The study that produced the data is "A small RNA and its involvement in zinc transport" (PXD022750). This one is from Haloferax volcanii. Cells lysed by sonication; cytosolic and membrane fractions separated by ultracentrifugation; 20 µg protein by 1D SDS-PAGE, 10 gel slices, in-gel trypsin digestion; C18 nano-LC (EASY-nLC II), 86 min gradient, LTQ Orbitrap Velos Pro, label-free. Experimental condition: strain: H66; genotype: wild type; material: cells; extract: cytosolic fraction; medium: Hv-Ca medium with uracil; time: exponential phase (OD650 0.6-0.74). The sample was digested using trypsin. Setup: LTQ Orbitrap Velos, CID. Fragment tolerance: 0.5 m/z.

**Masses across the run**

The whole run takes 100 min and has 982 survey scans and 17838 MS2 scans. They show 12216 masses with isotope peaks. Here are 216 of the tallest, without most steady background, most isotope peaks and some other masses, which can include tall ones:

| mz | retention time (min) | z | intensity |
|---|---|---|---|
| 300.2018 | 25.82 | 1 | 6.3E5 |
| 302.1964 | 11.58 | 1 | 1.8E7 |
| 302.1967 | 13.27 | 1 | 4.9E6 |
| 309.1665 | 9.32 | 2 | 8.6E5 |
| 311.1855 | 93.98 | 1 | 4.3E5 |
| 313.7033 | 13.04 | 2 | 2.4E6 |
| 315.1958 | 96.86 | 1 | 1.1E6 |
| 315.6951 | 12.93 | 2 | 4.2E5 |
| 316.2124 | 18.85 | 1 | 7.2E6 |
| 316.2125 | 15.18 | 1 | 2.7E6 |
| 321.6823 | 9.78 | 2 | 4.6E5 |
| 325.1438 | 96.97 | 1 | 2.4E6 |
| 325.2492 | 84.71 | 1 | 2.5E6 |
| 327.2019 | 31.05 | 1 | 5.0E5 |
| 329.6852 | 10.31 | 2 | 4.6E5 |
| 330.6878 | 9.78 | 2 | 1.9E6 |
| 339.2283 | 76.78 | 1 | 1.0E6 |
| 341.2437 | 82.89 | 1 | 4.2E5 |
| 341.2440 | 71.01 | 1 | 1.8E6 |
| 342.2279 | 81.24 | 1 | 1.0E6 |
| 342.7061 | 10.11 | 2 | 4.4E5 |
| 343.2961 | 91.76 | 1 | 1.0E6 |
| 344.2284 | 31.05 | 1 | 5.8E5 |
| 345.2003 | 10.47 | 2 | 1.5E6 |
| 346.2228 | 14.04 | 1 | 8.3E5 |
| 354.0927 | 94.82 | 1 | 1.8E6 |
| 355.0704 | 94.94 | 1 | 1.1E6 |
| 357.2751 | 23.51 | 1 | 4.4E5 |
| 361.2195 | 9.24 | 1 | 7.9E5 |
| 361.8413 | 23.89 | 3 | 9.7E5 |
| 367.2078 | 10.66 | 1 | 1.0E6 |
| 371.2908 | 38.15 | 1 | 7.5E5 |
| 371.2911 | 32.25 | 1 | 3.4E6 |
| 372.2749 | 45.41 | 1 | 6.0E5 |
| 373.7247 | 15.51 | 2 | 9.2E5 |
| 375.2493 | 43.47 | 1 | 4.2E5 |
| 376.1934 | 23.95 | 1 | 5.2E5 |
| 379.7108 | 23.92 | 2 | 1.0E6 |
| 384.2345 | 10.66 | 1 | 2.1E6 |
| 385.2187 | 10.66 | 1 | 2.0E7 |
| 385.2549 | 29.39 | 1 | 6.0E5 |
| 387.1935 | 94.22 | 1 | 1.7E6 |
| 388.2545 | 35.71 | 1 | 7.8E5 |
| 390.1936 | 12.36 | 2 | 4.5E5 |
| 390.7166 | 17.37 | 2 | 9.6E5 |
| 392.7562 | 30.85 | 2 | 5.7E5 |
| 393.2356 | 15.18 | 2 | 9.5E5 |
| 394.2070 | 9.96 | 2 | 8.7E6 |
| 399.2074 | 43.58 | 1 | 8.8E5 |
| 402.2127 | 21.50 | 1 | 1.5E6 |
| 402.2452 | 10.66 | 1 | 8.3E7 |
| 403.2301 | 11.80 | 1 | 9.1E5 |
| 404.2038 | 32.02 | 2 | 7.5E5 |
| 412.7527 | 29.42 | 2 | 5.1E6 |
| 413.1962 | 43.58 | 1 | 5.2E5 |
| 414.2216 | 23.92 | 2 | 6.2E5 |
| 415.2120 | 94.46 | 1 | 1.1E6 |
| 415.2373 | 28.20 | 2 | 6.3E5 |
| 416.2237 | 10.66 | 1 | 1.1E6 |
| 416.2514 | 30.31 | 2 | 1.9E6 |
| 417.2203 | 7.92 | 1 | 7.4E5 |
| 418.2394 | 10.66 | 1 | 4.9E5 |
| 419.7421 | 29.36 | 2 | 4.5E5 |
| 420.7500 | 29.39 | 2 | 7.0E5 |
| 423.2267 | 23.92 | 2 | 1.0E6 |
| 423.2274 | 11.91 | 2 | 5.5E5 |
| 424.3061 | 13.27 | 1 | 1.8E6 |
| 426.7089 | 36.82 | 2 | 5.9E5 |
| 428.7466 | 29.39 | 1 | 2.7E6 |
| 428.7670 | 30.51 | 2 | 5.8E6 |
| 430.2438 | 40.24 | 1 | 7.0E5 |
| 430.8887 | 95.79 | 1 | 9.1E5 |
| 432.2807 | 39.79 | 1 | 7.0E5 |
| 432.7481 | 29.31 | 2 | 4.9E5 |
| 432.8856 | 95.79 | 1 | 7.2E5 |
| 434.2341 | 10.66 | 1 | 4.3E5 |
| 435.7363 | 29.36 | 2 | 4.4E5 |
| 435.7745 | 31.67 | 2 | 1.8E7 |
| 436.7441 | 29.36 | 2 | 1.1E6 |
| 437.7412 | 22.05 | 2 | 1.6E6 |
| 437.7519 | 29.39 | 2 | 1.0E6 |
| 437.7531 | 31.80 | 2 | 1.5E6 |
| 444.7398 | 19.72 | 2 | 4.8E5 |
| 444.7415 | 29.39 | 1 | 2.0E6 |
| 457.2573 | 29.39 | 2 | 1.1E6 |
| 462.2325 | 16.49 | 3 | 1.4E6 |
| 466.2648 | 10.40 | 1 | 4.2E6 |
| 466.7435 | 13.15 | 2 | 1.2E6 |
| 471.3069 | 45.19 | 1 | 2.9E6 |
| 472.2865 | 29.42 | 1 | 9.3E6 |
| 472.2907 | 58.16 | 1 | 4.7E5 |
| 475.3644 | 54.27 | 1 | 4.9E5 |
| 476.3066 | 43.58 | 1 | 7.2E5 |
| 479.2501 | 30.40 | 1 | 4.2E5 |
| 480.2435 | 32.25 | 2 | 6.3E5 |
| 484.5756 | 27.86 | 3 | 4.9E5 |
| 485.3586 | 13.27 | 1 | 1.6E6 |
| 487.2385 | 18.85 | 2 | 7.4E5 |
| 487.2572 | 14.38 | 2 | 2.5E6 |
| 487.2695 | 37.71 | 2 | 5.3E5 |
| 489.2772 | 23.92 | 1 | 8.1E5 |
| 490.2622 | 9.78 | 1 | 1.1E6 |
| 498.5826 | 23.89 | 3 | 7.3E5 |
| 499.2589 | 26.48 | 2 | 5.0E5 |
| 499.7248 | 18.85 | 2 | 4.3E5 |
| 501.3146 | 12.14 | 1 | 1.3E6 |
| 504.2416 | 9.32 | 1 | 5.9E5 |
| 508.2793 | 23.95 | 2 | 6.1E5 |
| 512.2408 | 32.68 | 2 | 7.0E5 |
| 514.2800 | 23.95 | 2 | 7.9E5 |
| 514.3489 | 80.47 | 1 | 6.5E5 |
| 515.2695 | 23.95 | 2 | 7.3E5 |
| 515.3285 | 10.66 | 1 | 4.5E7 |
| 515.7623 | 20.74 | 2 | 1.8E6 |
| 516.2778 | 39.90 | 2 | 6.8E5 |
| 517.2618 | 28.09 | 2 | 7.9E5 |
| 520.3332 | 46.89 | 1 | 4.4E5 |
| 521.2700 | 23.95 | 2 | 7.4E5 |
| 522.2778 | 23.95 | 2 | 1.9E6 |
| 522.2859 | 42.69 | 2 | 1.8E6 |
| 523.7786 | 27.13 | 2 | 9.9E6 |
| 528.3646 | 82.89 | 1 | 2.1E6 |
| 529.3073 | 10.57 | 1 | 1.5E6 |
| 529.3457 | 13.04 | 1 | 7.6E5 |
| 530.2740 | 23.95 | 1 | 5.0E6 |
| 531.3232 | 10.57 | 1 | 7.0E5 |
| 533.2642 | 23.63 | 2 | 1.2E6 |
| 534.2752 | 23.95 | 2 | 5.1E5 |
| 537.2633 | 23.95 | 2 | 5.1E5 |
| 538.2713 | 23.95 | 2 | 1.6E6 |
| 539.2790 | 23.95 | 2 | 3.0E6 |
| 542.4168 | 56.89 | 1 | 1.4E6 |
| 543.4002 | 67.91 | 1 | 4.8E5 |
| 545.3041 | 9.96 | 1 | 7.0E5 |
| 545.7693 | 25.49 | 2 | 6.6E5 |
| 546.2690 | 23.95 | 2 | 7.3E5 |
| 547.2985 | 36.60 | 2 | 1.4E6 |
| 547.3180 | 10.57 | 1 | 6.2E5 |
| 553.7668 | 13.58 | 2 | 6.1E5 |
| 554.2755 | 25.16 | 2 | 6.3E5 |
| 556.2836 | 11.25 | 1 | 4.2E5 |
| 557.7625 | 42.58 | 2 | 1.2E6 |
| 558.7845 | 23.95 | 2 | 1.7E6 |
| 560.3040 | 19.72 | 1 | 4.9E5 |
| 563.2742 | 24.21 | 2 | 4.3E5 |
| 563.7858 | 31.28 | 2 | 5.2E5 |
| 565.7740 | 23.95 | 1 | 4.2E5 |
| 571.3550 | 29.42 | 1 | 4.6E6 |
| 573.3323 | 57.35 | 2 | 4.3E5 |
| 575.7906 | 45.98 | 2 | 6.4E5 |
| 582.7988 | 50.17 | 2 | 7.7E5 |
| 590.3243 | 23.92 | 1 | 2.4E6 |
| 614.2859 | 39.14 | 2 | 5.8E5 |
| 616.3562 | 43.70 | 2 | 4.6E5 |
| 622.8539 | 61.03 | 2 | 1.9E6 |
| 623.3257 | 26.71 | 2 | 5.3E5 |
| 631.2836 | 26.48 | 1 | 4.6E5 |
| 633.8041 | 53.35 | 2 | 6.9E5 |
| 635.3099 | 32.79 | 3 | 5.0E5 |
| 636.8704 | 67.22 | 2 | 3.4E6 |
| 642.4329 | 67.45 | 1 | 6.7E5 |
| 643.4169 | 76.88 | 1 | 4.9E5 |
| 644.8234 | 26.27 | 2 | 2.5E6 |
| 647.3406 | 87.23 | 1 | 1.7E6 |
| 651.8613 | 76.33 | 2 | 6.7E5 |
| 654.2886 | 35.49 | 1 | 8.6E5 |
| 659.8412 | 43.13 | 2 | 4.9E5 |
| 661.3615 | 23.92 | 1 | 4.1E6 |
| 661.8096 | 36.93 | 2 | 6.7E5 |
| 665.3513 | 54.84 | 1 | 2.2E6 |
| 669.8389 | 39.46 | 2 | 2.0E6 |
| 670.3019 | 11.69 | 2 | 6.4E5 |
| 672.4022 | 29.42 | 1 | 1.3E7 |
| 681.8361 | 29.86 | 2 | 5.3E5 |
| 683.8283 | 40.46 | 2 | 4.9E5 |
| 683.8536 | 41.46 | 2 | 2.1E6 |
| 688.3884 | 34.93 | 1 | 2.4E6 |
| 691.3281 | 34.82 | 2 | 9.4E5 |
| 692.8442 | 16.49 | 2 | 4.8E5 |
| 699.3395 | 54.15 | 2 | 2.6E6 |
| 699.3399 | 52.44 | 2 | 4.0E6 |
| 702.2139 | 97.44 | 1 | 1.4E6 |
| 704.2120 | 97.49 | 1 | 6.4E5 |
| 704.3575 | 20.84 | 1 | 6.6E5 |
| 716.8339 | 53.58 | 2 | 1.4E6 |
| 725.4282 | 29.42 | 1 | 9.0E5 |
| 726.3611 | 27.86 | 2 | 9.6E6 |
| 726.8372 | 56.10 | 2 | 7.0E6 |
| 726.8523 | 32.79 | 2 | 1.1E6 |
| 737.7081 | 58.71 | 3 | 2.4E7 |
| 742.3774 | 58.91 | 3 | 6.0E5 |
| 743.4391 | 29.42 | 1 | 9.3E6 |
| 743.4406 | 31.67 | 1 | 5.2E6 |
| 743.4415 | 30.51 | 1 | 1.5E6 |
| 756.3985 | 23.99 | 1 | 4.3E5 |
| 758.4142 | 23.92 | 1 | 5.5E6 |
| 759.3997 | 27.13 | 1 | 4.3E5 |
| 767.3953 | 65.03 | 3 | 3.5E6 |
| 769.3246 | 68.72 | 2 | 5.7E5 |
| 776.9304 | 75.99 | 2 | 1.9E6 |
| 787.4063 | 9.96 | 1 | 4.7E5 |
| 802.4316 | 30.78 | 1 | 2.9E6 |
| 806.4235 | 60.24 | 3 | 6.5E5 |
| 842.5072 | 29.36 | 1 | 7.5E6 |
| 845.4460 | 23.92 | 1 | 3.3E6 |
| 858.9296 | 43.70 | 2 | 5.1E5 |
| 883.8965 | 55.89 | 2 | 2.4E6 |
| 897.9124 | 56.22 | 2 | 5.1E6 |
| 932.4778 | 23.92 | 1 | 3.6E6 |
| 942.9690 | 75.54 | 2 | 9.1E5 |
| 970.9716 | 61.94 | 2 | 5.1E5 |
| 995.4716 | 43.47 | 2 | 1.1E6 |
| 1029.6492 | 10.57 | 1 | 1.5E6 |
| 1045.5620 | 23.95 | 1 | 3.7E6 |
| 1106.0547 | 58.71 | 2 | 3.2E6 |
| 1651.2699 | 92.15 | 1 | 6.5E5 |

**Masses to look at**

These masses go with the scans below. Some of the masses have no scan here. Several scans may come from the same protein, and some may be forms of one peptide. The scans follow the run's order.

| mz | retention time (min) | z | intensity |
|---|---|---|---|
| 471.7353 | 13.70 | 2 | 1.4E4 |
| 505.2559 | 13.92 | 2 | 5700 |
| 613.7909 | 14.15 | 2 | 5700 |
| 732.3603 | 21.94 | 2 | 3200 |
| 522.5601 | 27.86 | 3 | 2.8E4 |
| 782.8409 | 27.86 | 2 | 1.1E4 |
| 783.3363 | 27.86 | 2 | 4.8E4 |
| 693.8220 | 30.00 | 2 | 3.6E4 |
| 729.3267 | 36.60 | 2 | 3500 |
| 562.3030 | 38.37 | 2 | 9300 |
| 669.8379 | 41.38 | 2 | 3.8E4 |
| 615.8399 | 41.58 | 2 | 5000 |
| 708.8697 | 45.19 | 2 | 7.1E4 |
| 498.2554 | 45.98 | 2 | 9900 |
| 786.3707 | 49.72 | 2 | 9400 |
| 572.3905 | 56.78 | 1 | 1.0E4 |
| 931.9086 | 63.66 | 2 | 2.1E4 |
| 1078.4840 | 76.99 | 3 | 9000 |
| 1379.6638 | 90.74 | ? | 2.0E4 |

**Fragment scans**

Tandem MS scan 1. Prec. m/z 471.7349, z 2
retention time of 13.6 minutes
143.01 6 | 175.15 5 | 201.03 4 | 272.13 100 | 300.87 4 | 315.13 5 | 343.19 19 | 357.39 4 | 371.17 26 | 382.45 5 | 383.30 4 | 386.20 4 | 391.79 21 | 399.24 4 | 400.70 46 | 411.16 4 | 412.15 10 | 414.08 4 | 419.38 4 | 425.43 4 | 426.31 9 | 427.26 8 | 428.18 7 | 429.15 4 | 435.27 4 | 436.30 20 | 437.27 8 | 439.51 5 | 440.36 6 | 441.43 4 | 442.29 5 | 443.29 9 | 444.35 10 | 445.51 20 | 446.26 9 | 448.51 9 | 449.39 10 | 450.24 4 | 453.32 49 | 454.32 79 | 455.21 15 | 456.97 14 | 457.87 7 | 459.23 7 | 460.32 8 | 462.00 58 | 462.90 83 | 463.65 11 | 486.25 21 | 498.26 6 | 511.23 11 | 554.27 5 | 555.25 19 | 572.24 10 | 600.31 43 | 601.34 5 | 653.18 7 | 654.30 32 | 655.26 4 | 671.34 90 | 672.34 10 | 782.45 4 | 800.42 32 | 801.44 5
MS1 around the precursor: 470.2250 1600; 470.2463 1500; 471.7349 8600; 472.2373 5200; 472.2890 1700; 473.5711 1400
Proposed sequence: AAEANDVPR
P(correct): 99%
Interpreted peaks: y1 (175.15), y3 (371.17), y4 (486.25), y5 (600.31), y6 (671.34), y7 (800.42), y7^2 (400.70), y8^2 (436.30), b2 (143.01), b4 (343.19), b6 (572.24), y7-18 (782.45), y7-18^2 (391.79), b6-18 (554.27), b6-17 (555.25), a4 (315.13), y2 or b3 (272.13), b7-17 or y6-17 (654.30), precursor-18^2 (462.90), y5+i (601.34), y6+i (672.34), y7+i (801.44)

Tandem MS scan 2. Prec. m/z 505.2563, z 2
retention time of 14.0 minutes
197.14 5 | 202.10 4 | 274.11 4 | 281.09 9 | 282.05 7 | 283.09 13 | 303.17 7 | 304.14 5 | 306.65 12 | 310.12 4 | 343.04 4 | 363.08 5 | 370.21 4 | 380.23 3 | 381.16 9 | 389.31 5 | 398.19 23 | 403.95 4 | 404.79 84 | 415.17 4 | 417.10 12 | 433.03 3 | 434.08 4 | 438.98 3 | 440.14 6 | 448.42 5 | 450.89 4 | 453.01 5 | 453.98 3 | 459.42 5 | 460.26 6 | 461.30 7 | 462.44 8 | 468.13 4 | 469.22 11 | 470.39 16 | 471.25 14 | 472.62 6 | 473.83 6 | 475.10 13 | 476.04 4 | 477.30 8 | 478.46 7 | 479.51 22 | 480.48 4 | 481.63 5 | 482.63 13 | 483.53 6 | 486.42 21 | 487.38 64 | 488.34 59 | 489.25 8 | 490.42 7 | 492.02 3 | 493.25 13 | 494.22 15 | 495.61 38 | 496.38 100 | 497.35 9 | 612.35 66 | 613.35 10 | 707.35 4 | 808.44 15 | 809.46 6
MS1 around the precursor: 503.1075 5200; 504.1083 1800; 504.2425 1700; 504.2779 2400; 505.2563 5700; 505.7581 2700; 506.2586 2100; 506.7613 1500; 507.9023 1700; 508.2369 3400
Proposed sequence: NSPVPPDQR
P(correct): 99%
Interpreted peaks: y2 (303.17), y5 (612.35), y5^2 (306.65), y7 (808.44), y7^2 (404.79), b2 (202.10), b4 (398.19), b7 (707.35), b3-18 (281.09), b4-18 (380.23), b4-17 (381.16), b5-18 (477.30), precursor-18^2 (496.38), y5+i (613.35), y7+i (809.46)

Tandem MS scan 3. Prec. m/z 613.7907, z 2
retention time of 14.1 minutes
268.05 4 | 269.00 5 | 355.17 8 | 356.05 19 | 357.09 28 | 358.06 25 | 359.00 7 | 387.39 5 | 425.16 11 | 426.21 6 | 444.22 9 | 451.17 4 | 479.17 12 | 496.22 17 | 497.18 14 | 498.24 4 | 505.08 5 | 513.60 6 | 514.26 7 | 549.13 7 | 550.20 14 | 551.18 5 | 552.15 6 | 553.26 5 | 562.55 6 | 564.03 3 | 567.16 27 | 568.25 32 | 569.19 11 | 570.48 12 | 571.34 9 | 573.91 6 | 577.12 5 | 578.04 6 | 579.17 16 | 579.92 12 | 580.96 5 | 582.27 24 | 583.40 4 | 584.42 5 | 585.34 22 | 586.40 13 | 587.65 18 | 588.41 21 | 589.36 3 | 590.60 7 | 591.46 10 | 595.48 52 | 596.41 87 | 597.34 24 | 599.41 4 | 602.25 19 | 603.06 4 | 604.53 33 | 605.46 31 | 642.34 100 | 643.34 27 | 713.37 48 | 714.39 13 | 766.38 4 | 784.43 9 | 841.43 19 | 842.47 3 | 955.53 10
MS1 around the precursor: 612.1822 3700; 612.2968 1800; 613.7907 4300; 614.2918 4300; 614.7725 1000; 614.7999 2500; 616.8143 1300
Proposed sequence: EAANGAAPTGPDR
P(correct): 99%
Interpreted peaks: y3 (387.39), y4 (444.22), y6 (642.34), y7 (713.37), y8 (784.43), y9 (841.43), y10 (955.53), b6 (514.26), b7 (585.34), b5-18 (425.16), b6-18 (496.22), b7-18 (567.16), b7-17 (568.25), precursor-18^2 (604.53), b7-17+i (569.19), y6+i (643.34), y7+i (714.39), y9+i (842.47)

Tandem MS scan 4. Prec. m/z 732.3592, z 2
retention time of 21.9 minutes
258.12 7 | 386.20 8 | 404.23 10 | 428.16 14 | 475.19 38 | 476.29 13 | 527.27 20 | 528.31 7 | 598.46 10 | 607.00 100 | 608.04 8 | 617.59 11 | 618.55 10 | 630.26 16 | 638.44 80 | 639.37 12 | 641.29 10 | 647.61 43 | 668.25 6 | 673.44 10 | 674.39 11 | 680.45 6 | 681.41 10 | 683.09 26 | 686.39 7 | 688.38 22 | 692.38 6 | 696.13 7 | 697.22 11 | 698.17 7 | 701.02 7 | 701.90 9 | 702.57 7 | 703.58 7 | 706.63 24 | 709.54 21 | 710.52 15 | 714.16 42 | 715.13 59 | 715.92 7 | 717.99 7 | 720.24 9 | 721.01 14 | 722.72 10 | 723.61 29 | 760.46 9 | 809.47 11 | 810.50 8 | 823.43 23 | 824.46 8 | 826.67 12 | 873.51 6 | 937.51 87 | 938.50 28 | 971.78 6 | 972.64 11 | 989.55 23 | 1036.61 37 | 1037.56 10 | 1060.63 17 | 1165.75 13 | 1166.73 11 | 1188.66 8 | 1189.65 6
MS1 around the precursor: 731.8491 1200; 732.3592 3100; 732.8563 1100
Proposed sequence: VAQEVNNAYAQEK
P(correct): 99%
Interpreted peaks: y3 (404.23), y4 (475.19), y5 (638.44), y6 (709.54), y7 (823.43), y8 (937.51), y9 (1036.61), y10 (1165.75), y11^2 (647.61), y12^2 (683.09), b4 (428.16), b5 (527.27), b6 (641.29), b8 (826.67), b9 (989.55), b10 (1060.63), b11 (1188.66), y2-18 (258.12), y3-18 (386.20), y6-17 (692.38), b8-17 (809.47), b9-17 (972.64), precursor-18^2 (723.61), y4+i (476.29), b5+i (528.31), y5+i (639.37), y7+i (824.46), y8+i (938.50), y9+i (1037.56), y10+i (1166.73), b11+i (1189.65)

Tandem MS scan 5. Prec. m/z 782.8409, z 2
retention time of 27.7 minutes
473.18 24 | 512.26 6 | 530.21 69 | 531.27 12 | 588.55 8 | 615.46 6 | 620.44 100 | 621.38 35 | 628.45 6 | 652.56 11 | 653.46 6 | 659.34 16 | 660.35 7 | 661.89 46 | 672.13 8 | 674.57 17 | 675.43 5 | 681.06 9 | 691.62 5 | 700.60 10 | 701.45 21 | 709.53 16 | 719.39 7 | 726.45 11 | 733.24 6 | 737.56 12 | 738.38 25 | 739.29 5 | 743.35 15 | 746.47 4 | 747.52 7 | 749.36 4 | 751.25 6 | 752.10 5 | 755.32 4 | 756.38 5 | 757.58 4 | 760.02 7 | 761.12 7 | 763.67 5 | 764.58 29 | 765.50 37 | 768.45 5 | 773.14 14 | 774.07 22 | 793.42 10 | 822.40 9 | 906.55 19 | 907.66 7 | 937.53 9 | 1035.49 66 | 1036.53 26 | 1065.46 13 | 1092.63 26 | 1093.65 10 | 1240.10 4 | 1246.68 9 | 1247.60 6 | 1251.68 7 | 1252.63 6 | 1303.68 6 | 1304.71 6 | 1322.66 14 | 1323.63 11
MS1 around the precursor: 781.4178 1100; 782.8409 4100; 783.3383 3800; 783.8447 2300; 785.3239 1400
Proposed sequence: IEAGEKDYEGPGGGGE
P(correct): 99%
Interpreted peaks: y6 (473.18), y7 (530.21), y8 (659.34), y9 (822.40), y10 (937.53), y11 (1065.46), y13 (1251.68), y14 (1322.66), y14^2 (661.89), b6 (628.45), b7 (743.35), b8 (906.55), b9 (1035.49), b10 (1092.63), b12 (1246.68), b13 (1303.68), b14^2 (681.06), b15^2 (709.53), y7-18 (512.26), b7-17 or y15^2 (726.45), precursor-18^2 (774.07), y7+i (531.27), y8+i (660.35), b8+i (907.66), b9+i (1036.53), b10+i (1093.65), b12+i (1247.60), y13+i (1252.63), y14+i (1323.63)

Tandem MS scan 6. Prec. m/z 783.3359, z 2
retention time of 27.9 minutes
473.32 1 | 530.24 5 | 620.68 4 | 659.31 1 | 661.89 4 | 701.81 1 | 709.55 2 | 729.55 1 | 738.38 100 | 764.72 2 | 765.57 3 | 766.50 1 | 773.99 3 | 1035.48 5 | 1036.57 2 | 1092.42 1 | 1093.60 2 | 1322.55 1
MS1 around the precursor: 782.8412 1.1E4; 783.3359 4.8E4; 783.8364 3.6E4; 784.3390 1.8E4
Proposed sequence: IEAGEKDYEGPGGGGE at M+1
P(correct): 90%
Interpreted peaks: y7 (530.24), y14^2 (661.89), b9 (1035.48), b10 (1092.42), precursor-18^2 (773.99), b9+i (1036.57)

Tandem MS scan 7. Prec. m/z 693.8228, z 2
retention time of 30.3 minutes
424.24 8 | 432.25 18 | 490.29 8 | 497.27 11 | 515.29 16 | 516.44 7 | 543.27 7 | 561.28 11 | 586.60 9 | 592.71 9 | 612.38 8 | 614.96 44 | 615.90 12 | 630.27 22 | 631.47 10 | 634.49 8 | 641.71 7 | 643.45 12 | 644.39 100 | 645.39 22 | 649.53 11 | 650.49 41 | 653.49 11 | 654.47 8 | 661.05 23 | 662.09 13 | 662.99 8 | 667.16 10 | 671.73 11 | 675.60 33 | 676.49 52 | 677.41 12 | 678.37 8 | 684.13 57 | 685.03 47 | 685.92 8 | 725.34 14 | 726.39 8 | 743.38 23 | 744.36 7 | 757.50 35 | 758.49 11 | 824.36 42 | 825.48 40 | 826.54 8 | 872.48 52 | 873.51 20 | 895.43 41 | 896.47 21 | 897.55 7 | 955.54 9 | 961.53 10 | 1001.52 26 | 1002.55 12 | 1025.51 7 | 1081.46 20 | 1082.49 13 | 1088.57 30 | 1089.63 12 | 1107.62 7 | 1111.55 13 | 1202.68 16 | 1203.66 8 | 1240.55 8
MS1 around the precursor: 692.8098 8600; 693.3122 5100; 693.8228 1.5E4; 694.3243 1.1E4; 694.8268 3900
Proposed sequence: SPNSEDLPDGVEK
P(correct): 99%
Interpreted peaks: y4 (432.25), y6 (644.39), y7 (757.50), y8 (872.48), y9 (1001.52), y10 (1088.57), y11 (1202.68), y12^2 (650.49), b5 (515.29), b6 (630.27), b7 (743.38), b9 (955.54), b11 (1111.55), b12 (1240.55), b5-18 (497.27), b7-18 (725.34), b5+i (516.44), y6+i (645.39), b7+i (744.36), y7+i (758.49), y8+i (873.51), y9+i (1002.55), y10+i (1089.63), y11+i (1203.66)

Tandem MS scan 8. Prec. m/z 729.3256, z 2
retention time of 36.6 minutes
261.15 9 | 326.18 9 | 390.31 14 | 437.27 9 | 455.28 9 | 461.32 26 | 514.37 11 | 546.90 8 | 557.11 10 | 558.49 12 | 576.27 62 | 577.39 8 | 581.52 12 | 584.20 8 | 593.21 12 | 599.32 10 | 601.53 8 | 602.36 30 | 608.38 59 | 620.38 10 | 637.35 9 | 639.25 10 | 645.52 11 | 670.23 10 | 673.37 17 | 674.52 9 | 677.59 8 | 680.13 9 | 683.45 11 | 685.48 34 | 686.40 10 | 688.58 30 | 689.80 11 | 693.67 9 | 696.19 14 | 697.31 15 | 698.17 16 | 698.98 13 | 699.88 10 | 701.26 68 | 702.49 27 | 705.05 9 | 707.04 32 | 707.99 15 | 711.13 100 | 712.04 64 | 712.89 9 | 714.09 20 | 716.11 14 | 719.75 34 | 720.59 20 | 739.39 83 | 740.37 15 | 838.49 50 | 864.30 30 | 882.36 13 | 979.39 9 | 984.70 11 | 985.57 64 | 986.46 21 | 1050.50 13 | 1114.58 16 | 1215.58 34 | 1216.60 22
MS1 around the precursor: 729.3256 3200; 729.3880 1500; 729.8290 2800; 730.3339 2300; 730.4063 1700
Proposed sequence: EITEM(ox)VYDAENK
P(correct): 99%
Interpreted peaks: y2 (261.15), y3 (390.31), y4 (461.32), y5 (576.27), y6 (739.39), y7 (838.49), y8 (985.57), y9 (1114.58), y10 (1215.58), y10^2 (608.38), b5 (620.38), b7 (882.36), b3-18 (326.18), b4-18 (455.28), b5-18 (602.36), b8-18 (979.39), b9-18 (1050.50), y5+i (577.39), y6+i (740.37), y8+i (986.46), y10+i (1216.60)

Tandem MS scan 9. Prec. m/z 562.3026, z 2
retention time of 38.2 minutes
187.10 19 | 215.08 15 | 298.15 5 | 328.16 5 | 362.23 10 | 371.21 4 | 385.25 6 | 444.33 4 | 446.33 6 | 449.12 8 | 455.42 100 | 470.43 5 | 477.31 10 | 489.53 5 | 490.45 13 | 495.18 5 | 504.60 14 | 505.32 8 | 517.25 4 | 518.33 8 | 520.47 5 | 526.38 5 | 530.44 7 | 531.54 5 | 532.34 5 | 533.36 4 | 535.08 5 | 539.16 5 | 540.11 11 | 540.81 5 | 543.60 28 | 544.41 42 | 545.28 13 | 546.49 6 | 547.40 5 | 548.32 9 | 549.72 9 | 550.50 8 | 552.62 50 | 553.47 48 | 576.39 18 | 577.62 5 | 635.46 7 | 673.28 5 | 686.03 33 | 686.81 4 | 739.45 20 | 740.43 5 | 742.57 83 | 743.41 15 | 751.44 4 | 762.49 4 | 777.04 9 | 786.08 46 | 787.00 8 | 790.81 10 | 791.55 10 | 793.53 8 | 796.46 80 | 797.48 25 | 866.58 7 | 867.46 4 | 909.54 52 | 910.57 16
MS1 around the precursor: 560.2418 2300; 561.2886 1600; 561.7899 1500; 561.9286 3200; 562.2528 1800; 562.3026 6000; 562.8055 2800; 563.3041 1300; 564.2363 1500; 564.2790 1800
Proposed sequence: DVLGYVDSKK
P(correct): 99%
Interpreted peaks: y3 (362.23), y4 (477.31), y5 (576.39), y6 (739.45), y7 (796.46), y8 (909.54), y8^2 (455.42), b2 (215.08), b3 (328.16), b4 (385.25), b5 (548.32), b7 (762.49), a2 (187.10), y6+i (740.43), y7+i (797.48), y8+i (910.57)

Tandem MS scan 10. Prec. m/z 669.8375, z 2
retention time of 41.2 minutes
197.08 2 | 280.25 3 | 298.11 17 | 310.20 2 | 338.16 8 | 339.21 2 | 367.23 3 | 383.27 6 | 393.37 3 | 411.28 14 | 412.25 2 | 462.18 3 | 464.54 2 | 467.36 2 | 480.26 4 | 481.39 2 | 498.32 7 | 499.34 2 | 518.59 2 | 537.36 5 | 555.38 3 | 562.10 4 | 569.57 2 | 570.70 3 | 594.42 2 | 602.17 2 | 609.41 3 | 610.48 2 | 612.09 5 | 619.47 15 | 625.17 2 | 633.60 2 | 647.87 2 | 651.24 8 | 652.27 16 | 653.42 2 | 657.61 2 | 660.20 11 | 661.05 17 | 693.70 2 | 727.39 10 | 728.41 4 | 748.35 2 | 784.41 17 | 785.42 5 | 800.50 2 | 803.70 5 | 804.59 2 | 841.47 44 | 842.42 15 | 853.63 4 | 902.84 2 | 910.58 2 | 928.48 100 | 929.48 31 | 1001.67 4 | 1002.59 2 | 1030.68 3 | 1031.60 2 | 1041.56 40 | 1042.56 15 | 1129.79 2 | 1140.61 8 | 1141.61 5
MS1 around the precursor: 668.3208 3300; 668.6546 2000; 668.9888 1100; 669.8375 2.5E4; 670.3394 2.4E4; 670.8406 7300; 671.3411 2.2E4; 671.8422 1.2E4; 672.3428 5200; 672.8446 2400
Proposed sequence: unidentified

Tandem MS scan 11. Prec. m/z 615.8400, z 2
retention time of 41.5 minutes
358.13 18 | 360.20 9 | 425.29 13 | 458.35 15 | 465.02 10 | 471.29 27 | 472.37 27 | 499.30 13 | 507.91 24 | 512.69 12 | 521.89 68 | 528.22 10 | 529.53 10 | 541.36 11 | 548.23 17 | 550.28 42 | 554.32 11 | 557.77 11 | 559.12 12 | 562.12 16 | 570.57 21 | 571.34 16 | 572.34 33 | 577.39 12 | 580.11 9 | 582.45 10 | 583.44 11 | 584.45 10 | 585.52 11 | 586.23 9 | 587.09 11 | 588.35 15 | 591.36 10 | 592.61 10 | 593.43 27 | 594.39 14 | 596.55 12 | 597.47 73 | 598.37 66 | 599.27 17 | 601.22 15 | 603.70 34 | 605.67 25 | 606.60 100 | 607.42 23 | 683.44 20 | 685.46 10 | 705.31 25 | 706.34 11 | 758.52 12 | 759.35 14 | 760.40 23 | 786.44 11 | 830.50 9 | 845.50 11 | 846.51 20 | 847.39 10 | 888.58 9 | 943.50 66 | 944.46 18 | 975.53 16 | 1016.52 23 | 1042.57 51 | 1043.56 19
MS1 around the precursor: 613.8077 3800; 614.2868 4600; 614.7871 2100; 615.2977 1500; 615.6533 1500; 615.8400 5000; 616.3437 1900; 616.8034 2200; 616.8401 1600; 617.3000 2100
Proposed sequence: LTGAKPDPYVGL
P(correct): 99%
Interpreted peaks: y5 (548.23), y7 (760.40), y8 (888.58), y10 (1016.52), b5 (471.29), b7 (683.44), b9 (943.50), b10 (1042.57), b10^2 (521.89), precursor-18^2 (606.60), b9+i (944.46), b10+i (1043.56)

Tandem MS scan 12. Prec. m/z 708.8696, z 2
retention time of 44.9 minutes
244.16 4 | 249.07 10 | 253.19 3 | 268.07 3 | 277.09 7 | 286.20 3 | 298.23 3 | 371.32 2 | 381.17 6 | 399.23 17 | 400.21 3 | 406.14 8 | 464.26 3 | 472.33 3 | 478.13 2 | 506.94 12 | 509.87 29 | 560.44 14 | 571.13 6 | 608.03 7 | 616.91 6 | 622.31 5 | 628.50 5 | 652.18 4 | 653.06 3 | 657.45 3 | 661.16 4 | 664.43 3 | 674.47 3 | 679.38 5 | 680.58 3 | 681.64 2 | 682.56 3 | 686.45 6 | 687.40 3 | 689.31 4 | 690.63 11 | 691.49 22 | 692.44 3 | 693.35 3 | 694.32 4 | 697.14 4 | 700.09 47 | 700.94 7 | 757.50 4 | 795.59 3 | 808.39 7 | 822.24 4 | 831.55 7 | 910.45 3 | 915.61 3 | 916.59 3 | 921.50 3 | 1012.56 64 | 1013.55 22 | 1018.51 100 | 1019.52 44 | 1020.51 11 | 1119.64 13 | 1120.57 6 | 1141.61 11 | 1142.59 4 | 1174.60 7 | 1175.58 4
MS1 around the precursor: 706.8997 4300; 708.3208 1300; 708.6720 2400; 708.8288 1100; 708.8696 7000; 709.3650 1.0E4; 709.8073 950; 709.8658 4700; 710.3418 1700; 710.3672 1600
Proposed sequence: LALTPIDADSASSR
P(correct): 99%
Interpreted peaks: y6 (622.31), y8 (808.39), y9 (921.50), y10 (1018.51), y10^2 (509.87), y11 (1119.64), y11^2 (560.44), b3 (298.23), b4 (399.23), b8 (795.59), b9 (910.45), y2-18 (244.16), b4-18 (381.17), a4 (371.32), precursor-18^2 (700.09), b4+i (400.21), y10+i (1019.52), y11+i (1120.57)

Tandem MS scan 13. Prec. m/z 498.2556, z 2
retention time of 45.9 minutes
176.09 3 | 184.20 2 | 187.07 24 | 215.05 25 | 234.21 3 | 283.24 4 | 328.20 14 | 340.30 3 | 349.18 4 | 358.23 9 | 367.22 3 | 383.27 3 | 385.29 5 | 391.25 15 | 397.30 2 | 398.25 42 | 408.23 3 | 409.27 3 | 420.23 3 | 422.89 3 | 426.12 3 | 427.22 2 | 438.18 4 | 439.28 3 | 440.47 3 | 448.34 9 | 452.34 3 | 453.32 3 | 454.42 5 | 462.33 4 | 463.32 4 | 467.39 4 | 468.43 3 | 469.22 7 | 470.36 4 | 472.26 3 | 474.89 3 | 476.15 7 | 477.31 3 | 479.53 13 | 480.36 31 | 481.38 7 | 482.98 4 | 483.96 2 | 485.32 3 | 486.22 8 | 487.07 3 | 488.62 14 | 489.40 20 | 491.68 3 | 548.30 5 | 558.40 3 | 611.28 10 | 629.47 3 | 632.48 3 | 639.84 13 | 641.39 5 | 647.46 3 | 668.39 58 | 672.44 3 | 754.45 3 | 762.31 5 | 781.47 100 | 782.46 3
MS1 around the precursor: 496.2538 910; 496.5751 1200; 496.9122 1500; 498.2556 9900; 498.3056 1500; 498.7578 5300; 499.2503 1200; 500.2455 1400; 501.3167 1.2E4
Relative to scan 9, this peptide measures about 128.09 Da lighter. Shared peaks include scan 9's b2, b3, b4, b5 and b7. Moved by the same mass: scan 9's y3 to 234.21 (y2 here), y4 to 349.18 (y3 here), y5 to 448.34 (y4 here), y6 to 611.28 (y5 here), y7 to 668.39 (y6 here).
Proposed sequence: DVLGYVDSK
P(correct): 99%
Interpreted peaks: y2 (234.21), y3 (349.18), y4 (448.34), y5 (611.28), y6 (668.39), y7 (781.47), y7^2 (391.25), b2 (215.05), b3 (328.20), b4 (385.29), b5 (548.30), b6 (647.46), b7 (762.31), b4-18 (367.22), a2 (187.07), precursor-18^2 (489.40), y7+i (782.46)

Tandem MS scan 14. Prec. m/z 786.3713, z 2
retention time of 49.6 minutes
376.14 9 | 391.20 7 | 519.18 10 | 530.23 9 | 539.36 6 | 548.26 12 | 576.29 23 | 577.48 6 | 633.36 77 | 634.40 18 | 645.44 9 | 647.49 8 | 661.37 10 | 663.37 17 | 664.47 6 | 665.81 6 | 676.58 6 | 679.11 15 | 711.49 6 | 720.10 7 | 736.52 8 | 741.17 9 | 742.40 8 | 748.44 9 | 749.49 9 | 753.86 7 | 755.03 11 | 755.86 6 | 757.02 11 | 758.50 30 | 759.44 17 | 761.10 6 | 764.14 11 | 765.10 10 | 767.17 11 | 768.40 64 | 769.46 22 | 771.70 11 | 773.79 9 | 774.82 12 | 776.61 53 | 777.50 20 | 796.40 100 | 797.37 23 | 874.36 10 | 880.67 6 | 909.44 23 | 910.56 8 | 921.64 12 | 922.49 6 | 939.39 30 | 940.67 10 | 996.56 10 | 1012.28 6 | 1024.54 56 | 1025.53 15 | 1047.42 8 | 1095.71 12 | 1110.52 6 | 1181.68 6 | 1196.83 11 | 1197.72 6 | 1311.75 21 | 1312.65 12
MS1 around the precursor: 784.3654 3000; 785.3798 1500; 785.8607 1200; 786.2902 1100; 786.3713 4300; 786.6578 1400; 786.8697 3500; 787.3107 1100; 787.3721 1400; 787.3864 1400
Proposed sequence: FIDTADIYGGGASER
P(correct): 99%
Interpreted peaks: y3 (391.20), y5 (519.18), y6 (576.29), y7 (633.36), y8 (796.40), y9 (909.44), y10 (1024.54), y11 (1095.71), y12 (1196.83), y13 (1311.75), b3 (376.14), b5 (548.26), b6 (663.37), b7 (776.61), b8 (939.39), b9 (996.56), b11 (1110.52), b12 (1181.68), y11-18^2 (539.36), y13-18^2 (647.49), b5-18 (530.23), b6-18 (645.44), b7-18 (758.50), b8-18 (921.64), y6+i (577.48), y7+i (634.40), b6+i (664.47), b7-18+i (759.44), y8+i (797.37), y9+i (910.56), b8-18+i (922.49), y10+i (1025.53), y12+i (1197.72), y13+i (1312.65)

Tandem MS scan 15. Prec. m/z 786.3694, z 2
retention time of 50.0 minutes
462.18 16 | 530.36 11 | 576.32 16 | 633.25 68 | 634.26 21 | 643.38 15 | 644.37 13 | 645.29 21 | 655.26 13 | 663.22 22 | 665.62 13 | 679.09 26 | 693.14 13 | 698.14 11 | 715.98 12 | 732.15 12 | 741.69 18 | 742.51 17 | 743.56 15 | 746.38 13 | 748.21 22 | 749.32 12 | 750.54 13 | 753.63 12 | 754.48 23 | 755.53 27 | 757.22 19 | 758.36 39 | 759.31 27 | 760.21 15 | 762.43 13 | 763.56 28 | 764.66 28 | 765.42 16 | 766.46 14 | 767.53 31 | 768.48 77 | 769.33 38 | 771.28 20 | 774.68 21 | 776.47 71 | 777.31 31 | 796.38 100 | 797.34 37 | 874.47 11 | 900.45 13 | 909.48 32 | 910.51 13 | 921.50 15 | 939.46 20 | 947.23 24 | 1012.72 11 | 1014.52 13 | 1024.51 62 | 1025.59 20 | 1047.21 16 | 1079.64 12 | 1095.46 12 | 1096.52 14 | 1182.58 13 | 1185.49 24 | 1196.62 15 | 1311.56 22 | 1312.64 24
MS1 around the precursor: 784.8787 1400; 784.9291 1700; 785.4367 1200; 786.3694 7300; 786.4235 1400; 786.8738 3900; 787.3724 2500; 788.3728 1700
The same precursor as scan 14 and at about the same time. The peaks in common include scan 14's y6, y7, y8, y9, y10, y11, y12 and y13.
Proposed sequence: FIDTADIYGGGASER
P(correct): 99%
Interpreted peaks: y4 (462.18), y6 (576.32), y7 (633.25), y8 (796.38), y9 (909.48), y10 (1024.51), y11 (1095.46), y12 (1196.62), y13 (1311.56), b6 (663.22), b7 (776.47), b8 (939.46), b5-18 (530.36), b6-18 (645.29), b7-18 (758.36), b8-18 (921.50), y7+i (634.26), y8+i (797.34), y9+i (910.51), y10+i (1025.59)

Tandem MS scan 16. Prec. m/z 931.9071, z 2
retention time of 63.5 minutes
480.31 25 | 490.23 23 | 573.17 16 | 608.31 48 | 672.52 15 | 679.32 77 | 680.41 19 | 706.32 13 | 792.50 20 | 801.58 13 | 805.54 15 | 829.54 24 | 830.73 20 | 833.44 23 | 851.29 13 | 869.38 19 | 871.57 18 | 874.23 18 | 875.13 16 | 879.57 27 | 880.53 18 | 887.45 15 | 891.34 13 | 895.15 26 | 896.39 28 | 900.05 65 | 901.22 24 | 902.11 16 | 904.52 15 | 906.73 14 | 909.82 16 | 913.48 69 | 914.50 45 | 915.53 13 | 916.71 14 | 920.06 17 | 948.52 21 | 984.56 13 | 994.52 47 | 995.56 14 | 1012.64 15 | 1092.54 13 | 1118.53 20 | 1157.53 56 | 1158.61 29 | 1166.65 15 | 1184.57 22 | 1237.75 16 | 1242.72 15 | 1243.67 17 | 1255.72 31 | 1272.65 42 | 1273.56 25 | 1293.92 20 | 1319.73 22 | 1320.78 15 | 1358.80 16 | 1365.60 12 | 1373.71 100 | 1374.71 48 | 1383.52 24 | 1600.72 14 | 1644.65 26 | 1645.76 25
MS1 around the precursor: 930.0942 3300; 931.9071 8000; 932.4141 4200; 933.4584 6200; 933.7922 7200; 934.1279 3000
Proposed sequence: AM(ox)GDVTDYDSIAGAFEGK
P(correct): 99%
Interpreted peaks: y4 (480.31), y6 (608.31), y7 (679.32), y8 (792.50), y9 (879.57), y10 (994.52), y11 (1157.53), y12 (1272.65), y13 (1373.71), y16 (1644.65), y17^2 (896.39), b5 (490.23), b7 (706.32), b8 (869.38), b11 (1184.57), b14 (1383.52), b6-18 (573.17), b8-18 (851.29), b14-18 (1365.60), y7+i (680.41), y9+i (880.53), y10+i (995.56), y11+i (1158.61), y12+i (1273.56), y13+i (1374.71), y16+i (1645.76)

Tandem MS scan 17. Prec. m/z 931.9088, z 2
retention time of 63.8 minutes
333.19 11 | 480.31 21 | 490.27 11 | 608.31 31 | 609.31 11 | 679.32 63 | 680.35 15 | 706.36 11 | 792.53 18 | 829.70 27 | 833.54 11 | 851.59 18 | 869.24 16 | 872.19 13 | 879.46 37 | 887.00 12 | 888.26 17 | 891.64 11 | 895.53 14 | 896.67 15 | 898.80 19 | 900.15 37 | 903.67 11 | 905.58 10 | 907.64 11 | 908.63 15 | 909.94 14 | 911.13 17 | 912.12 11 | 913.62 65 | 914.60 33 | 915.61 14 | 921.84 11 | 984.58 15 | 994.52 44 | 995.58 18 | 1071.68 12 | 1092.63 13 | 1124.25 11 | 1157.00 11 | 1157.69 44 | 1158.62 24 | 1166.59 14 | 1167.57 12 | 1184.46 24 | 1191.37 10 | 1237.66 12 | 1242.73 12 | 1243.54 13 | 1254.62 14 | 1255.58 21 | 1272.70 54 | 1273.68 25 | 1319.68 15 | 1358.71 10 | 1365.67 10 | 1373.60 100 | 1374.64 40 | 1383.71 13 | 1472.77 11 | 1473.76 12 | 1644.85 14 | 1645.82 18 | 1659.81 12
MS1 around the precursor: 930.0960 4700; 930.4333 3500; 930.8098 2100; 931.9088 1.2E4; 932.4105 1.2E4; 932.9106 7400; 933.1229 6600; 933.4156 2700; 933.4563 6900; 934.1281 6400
Same precursor as scan 16 and at about the same time. The peaks in common include that scan's y8, y9, y10, y11, y12, y13, y16 and y17^2.
Proposed sequence: AM(ox)GDVTDYDSIAGAFEGK
P(correct): 99%
Interpreted peaks: y3 (333.19), y4 (480.31), y6 (608.31), y7 (679.32), y8 (792.53), y9 (879.46), y10 (994.52), y11 (1157.69), y12 (1272.70), y13 (1373.60), y14 (1472.77), y16 (1644.85), y17^2 (896.67), b5 (490.27), b7 (706.36), b8 (869.24), b11 (1184.46), b12 (1255.58), b14 (1383.71), b16 (1659.81), y12-18 (1254.62), b14-18 (1365.67), y6+i (609.31), y7+i (680.35), y10+i (995.58), y11+i (1158.62), y12+i (1273.68), y13+i (1374.64), y14+i (1473.76)

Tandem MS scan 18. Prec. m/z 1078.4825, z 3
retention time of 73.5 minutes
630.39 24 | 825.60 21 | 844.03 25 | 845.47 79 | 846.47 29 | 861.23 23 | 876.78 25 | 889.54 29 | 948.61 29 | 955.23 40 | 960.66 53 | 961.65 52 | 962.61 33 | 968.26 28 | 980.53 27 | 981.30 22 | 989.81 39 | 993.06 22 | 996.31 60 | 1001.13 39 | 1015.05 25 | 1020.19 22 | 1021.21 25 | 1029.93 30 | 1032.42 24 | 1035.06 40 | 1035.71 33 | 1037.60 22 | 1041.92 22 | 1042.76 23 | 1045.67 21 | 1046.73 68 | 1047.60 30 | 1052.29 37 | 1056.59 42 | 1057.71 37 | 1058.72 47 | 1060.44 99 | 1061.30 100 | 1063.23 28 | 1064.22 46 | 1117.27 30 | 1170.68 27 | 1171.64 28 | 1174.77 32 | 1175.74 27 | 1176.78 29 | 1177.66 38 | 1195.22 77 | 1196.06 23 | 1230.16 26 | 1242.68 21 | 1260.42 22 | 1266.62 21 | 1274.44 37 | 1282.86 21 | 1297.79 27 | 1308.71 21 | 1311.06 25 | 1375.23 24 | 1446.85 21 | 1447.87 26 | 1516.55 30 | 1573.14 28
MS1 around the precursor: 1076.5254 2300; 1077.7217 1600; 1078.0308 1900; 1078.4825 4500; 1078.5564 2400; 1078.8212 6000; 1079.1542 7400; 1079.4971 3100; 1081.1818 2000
Proposed sequence: LSVSVTGAENGSGDSASLADDEPDIPDPM(ox)NAGK at M+1
P(correct): 50%
Interpreted peaks: y8 (845.47), y11 (1170.68), y20^2 (1037.60), y24^2 (1195.22), y31^2 (1516.55), b14 (1274.44), b22^2 (1032.42), y8+i (846.47)

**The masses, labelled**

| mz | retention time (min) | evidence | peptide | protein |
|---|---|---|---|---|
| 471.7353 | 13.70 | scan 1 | AAEANDVPR | Complex I NDUFA9 subunit family protein (A0A8T5CC10) |
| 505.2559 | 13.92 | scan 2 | NSPVPPDQR | DUF1684 domain-containing protein (A0A8T5CDW0) |
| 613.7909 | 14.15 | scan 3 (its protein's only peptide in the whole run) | EAANGAAPTGPDR | Cobalt-factor II C(20)-methyltransferase (A0A8T5C9M7) (rests on one peptide) |
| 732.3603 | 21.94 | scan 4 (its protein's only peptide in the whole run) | VAQEVNNAYAQEK | Extracellular solute-binding protein (A0A8T5CLX9) (rests on one peptide) |
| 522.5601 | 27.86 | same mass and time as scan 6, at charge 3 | IEAGEKDYEGPGGGGE at M+1 | DUF1684 domain-containing protein (A0A8T5CDW0) |
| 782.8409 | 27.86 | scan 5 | IEAGEKDYEGPGGGGE | DUF1684 domain-containing protein (A0A8T5CDW0) |
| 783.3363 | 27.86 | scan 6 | IEAGEKDYEGPGGGGE at M+1 | DUF1684 domain-containing protein (A0A8T5CDW0) |
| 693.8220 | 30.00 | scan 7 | SPNSEDLPDGVEK | Complex I NDUFA9 subunit family protein (A0A8T5CC10) |
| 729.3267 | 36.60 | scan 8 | EITEM(ox)VYDAENK | Complex I NDUFA9 subunit family protein (A0A8T5CC10) |
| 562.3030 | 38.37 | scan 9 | DVLGYVDSKK | rps4e |
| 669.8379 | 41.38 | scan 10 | unknown | - |
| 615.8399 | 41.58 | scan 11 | LTGAKPDPYVGL | Aldo/keto reductase (O34185) |
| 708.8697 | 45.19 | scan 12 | LALTPIDADSASSR | rps4e |
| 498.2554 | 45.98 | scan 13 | DVLGYVDSK | rps4e |
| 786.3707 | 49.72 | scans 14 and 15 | FIDTADIYGGGASER | Aldo/keto reductase (O34185) |
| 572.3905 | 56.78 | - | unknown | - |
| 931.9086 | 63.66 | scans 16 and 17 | AM(ox)GDVTDYDSIAGAFEGK | Complex I NDUFA9 subunit family protein (A0A8T5CC10) |
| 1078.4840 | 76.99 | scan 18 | LSVSVTGAENGSGDSASLADDEPDIPDPM(ox)NAGK at M+1 (uncertain) | Type IV pilin N-terminal domain-containing protein (A0A8T5CZW9), if the peptide is right |
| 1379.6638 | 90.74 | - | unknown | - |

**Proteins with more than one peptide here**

- Scans 1, 7, 8, 16 and 17: 4 peptides of Complex I NDUFA9 subunit family protein (G3A49_14465, A0A8T5CC10). These scans cover residues 33-63, 99-107 and 223-234 of its 301 residues.
- Scans 2, 5 and 6: 2 peptides of DUF1684 domain-containing protein (JK351_10705, A0A8T5CDW0). These scans cover residues 26-34 and 171-186 of its 186 residues.
- Scans 9, 12 and 13: 3 peptides of Small ribosomal subunit protein eS4 (rps4e, A0A8T5BYS0). These scans cover residues 45-54 and 104-117 of its 247 residues.
- Scans 11, 14 and 15: 2 peptides of Aldo/keto reductase (JK351_02710, O34185). These scans cover residues 61-75 and 325-336 of its 336 residues.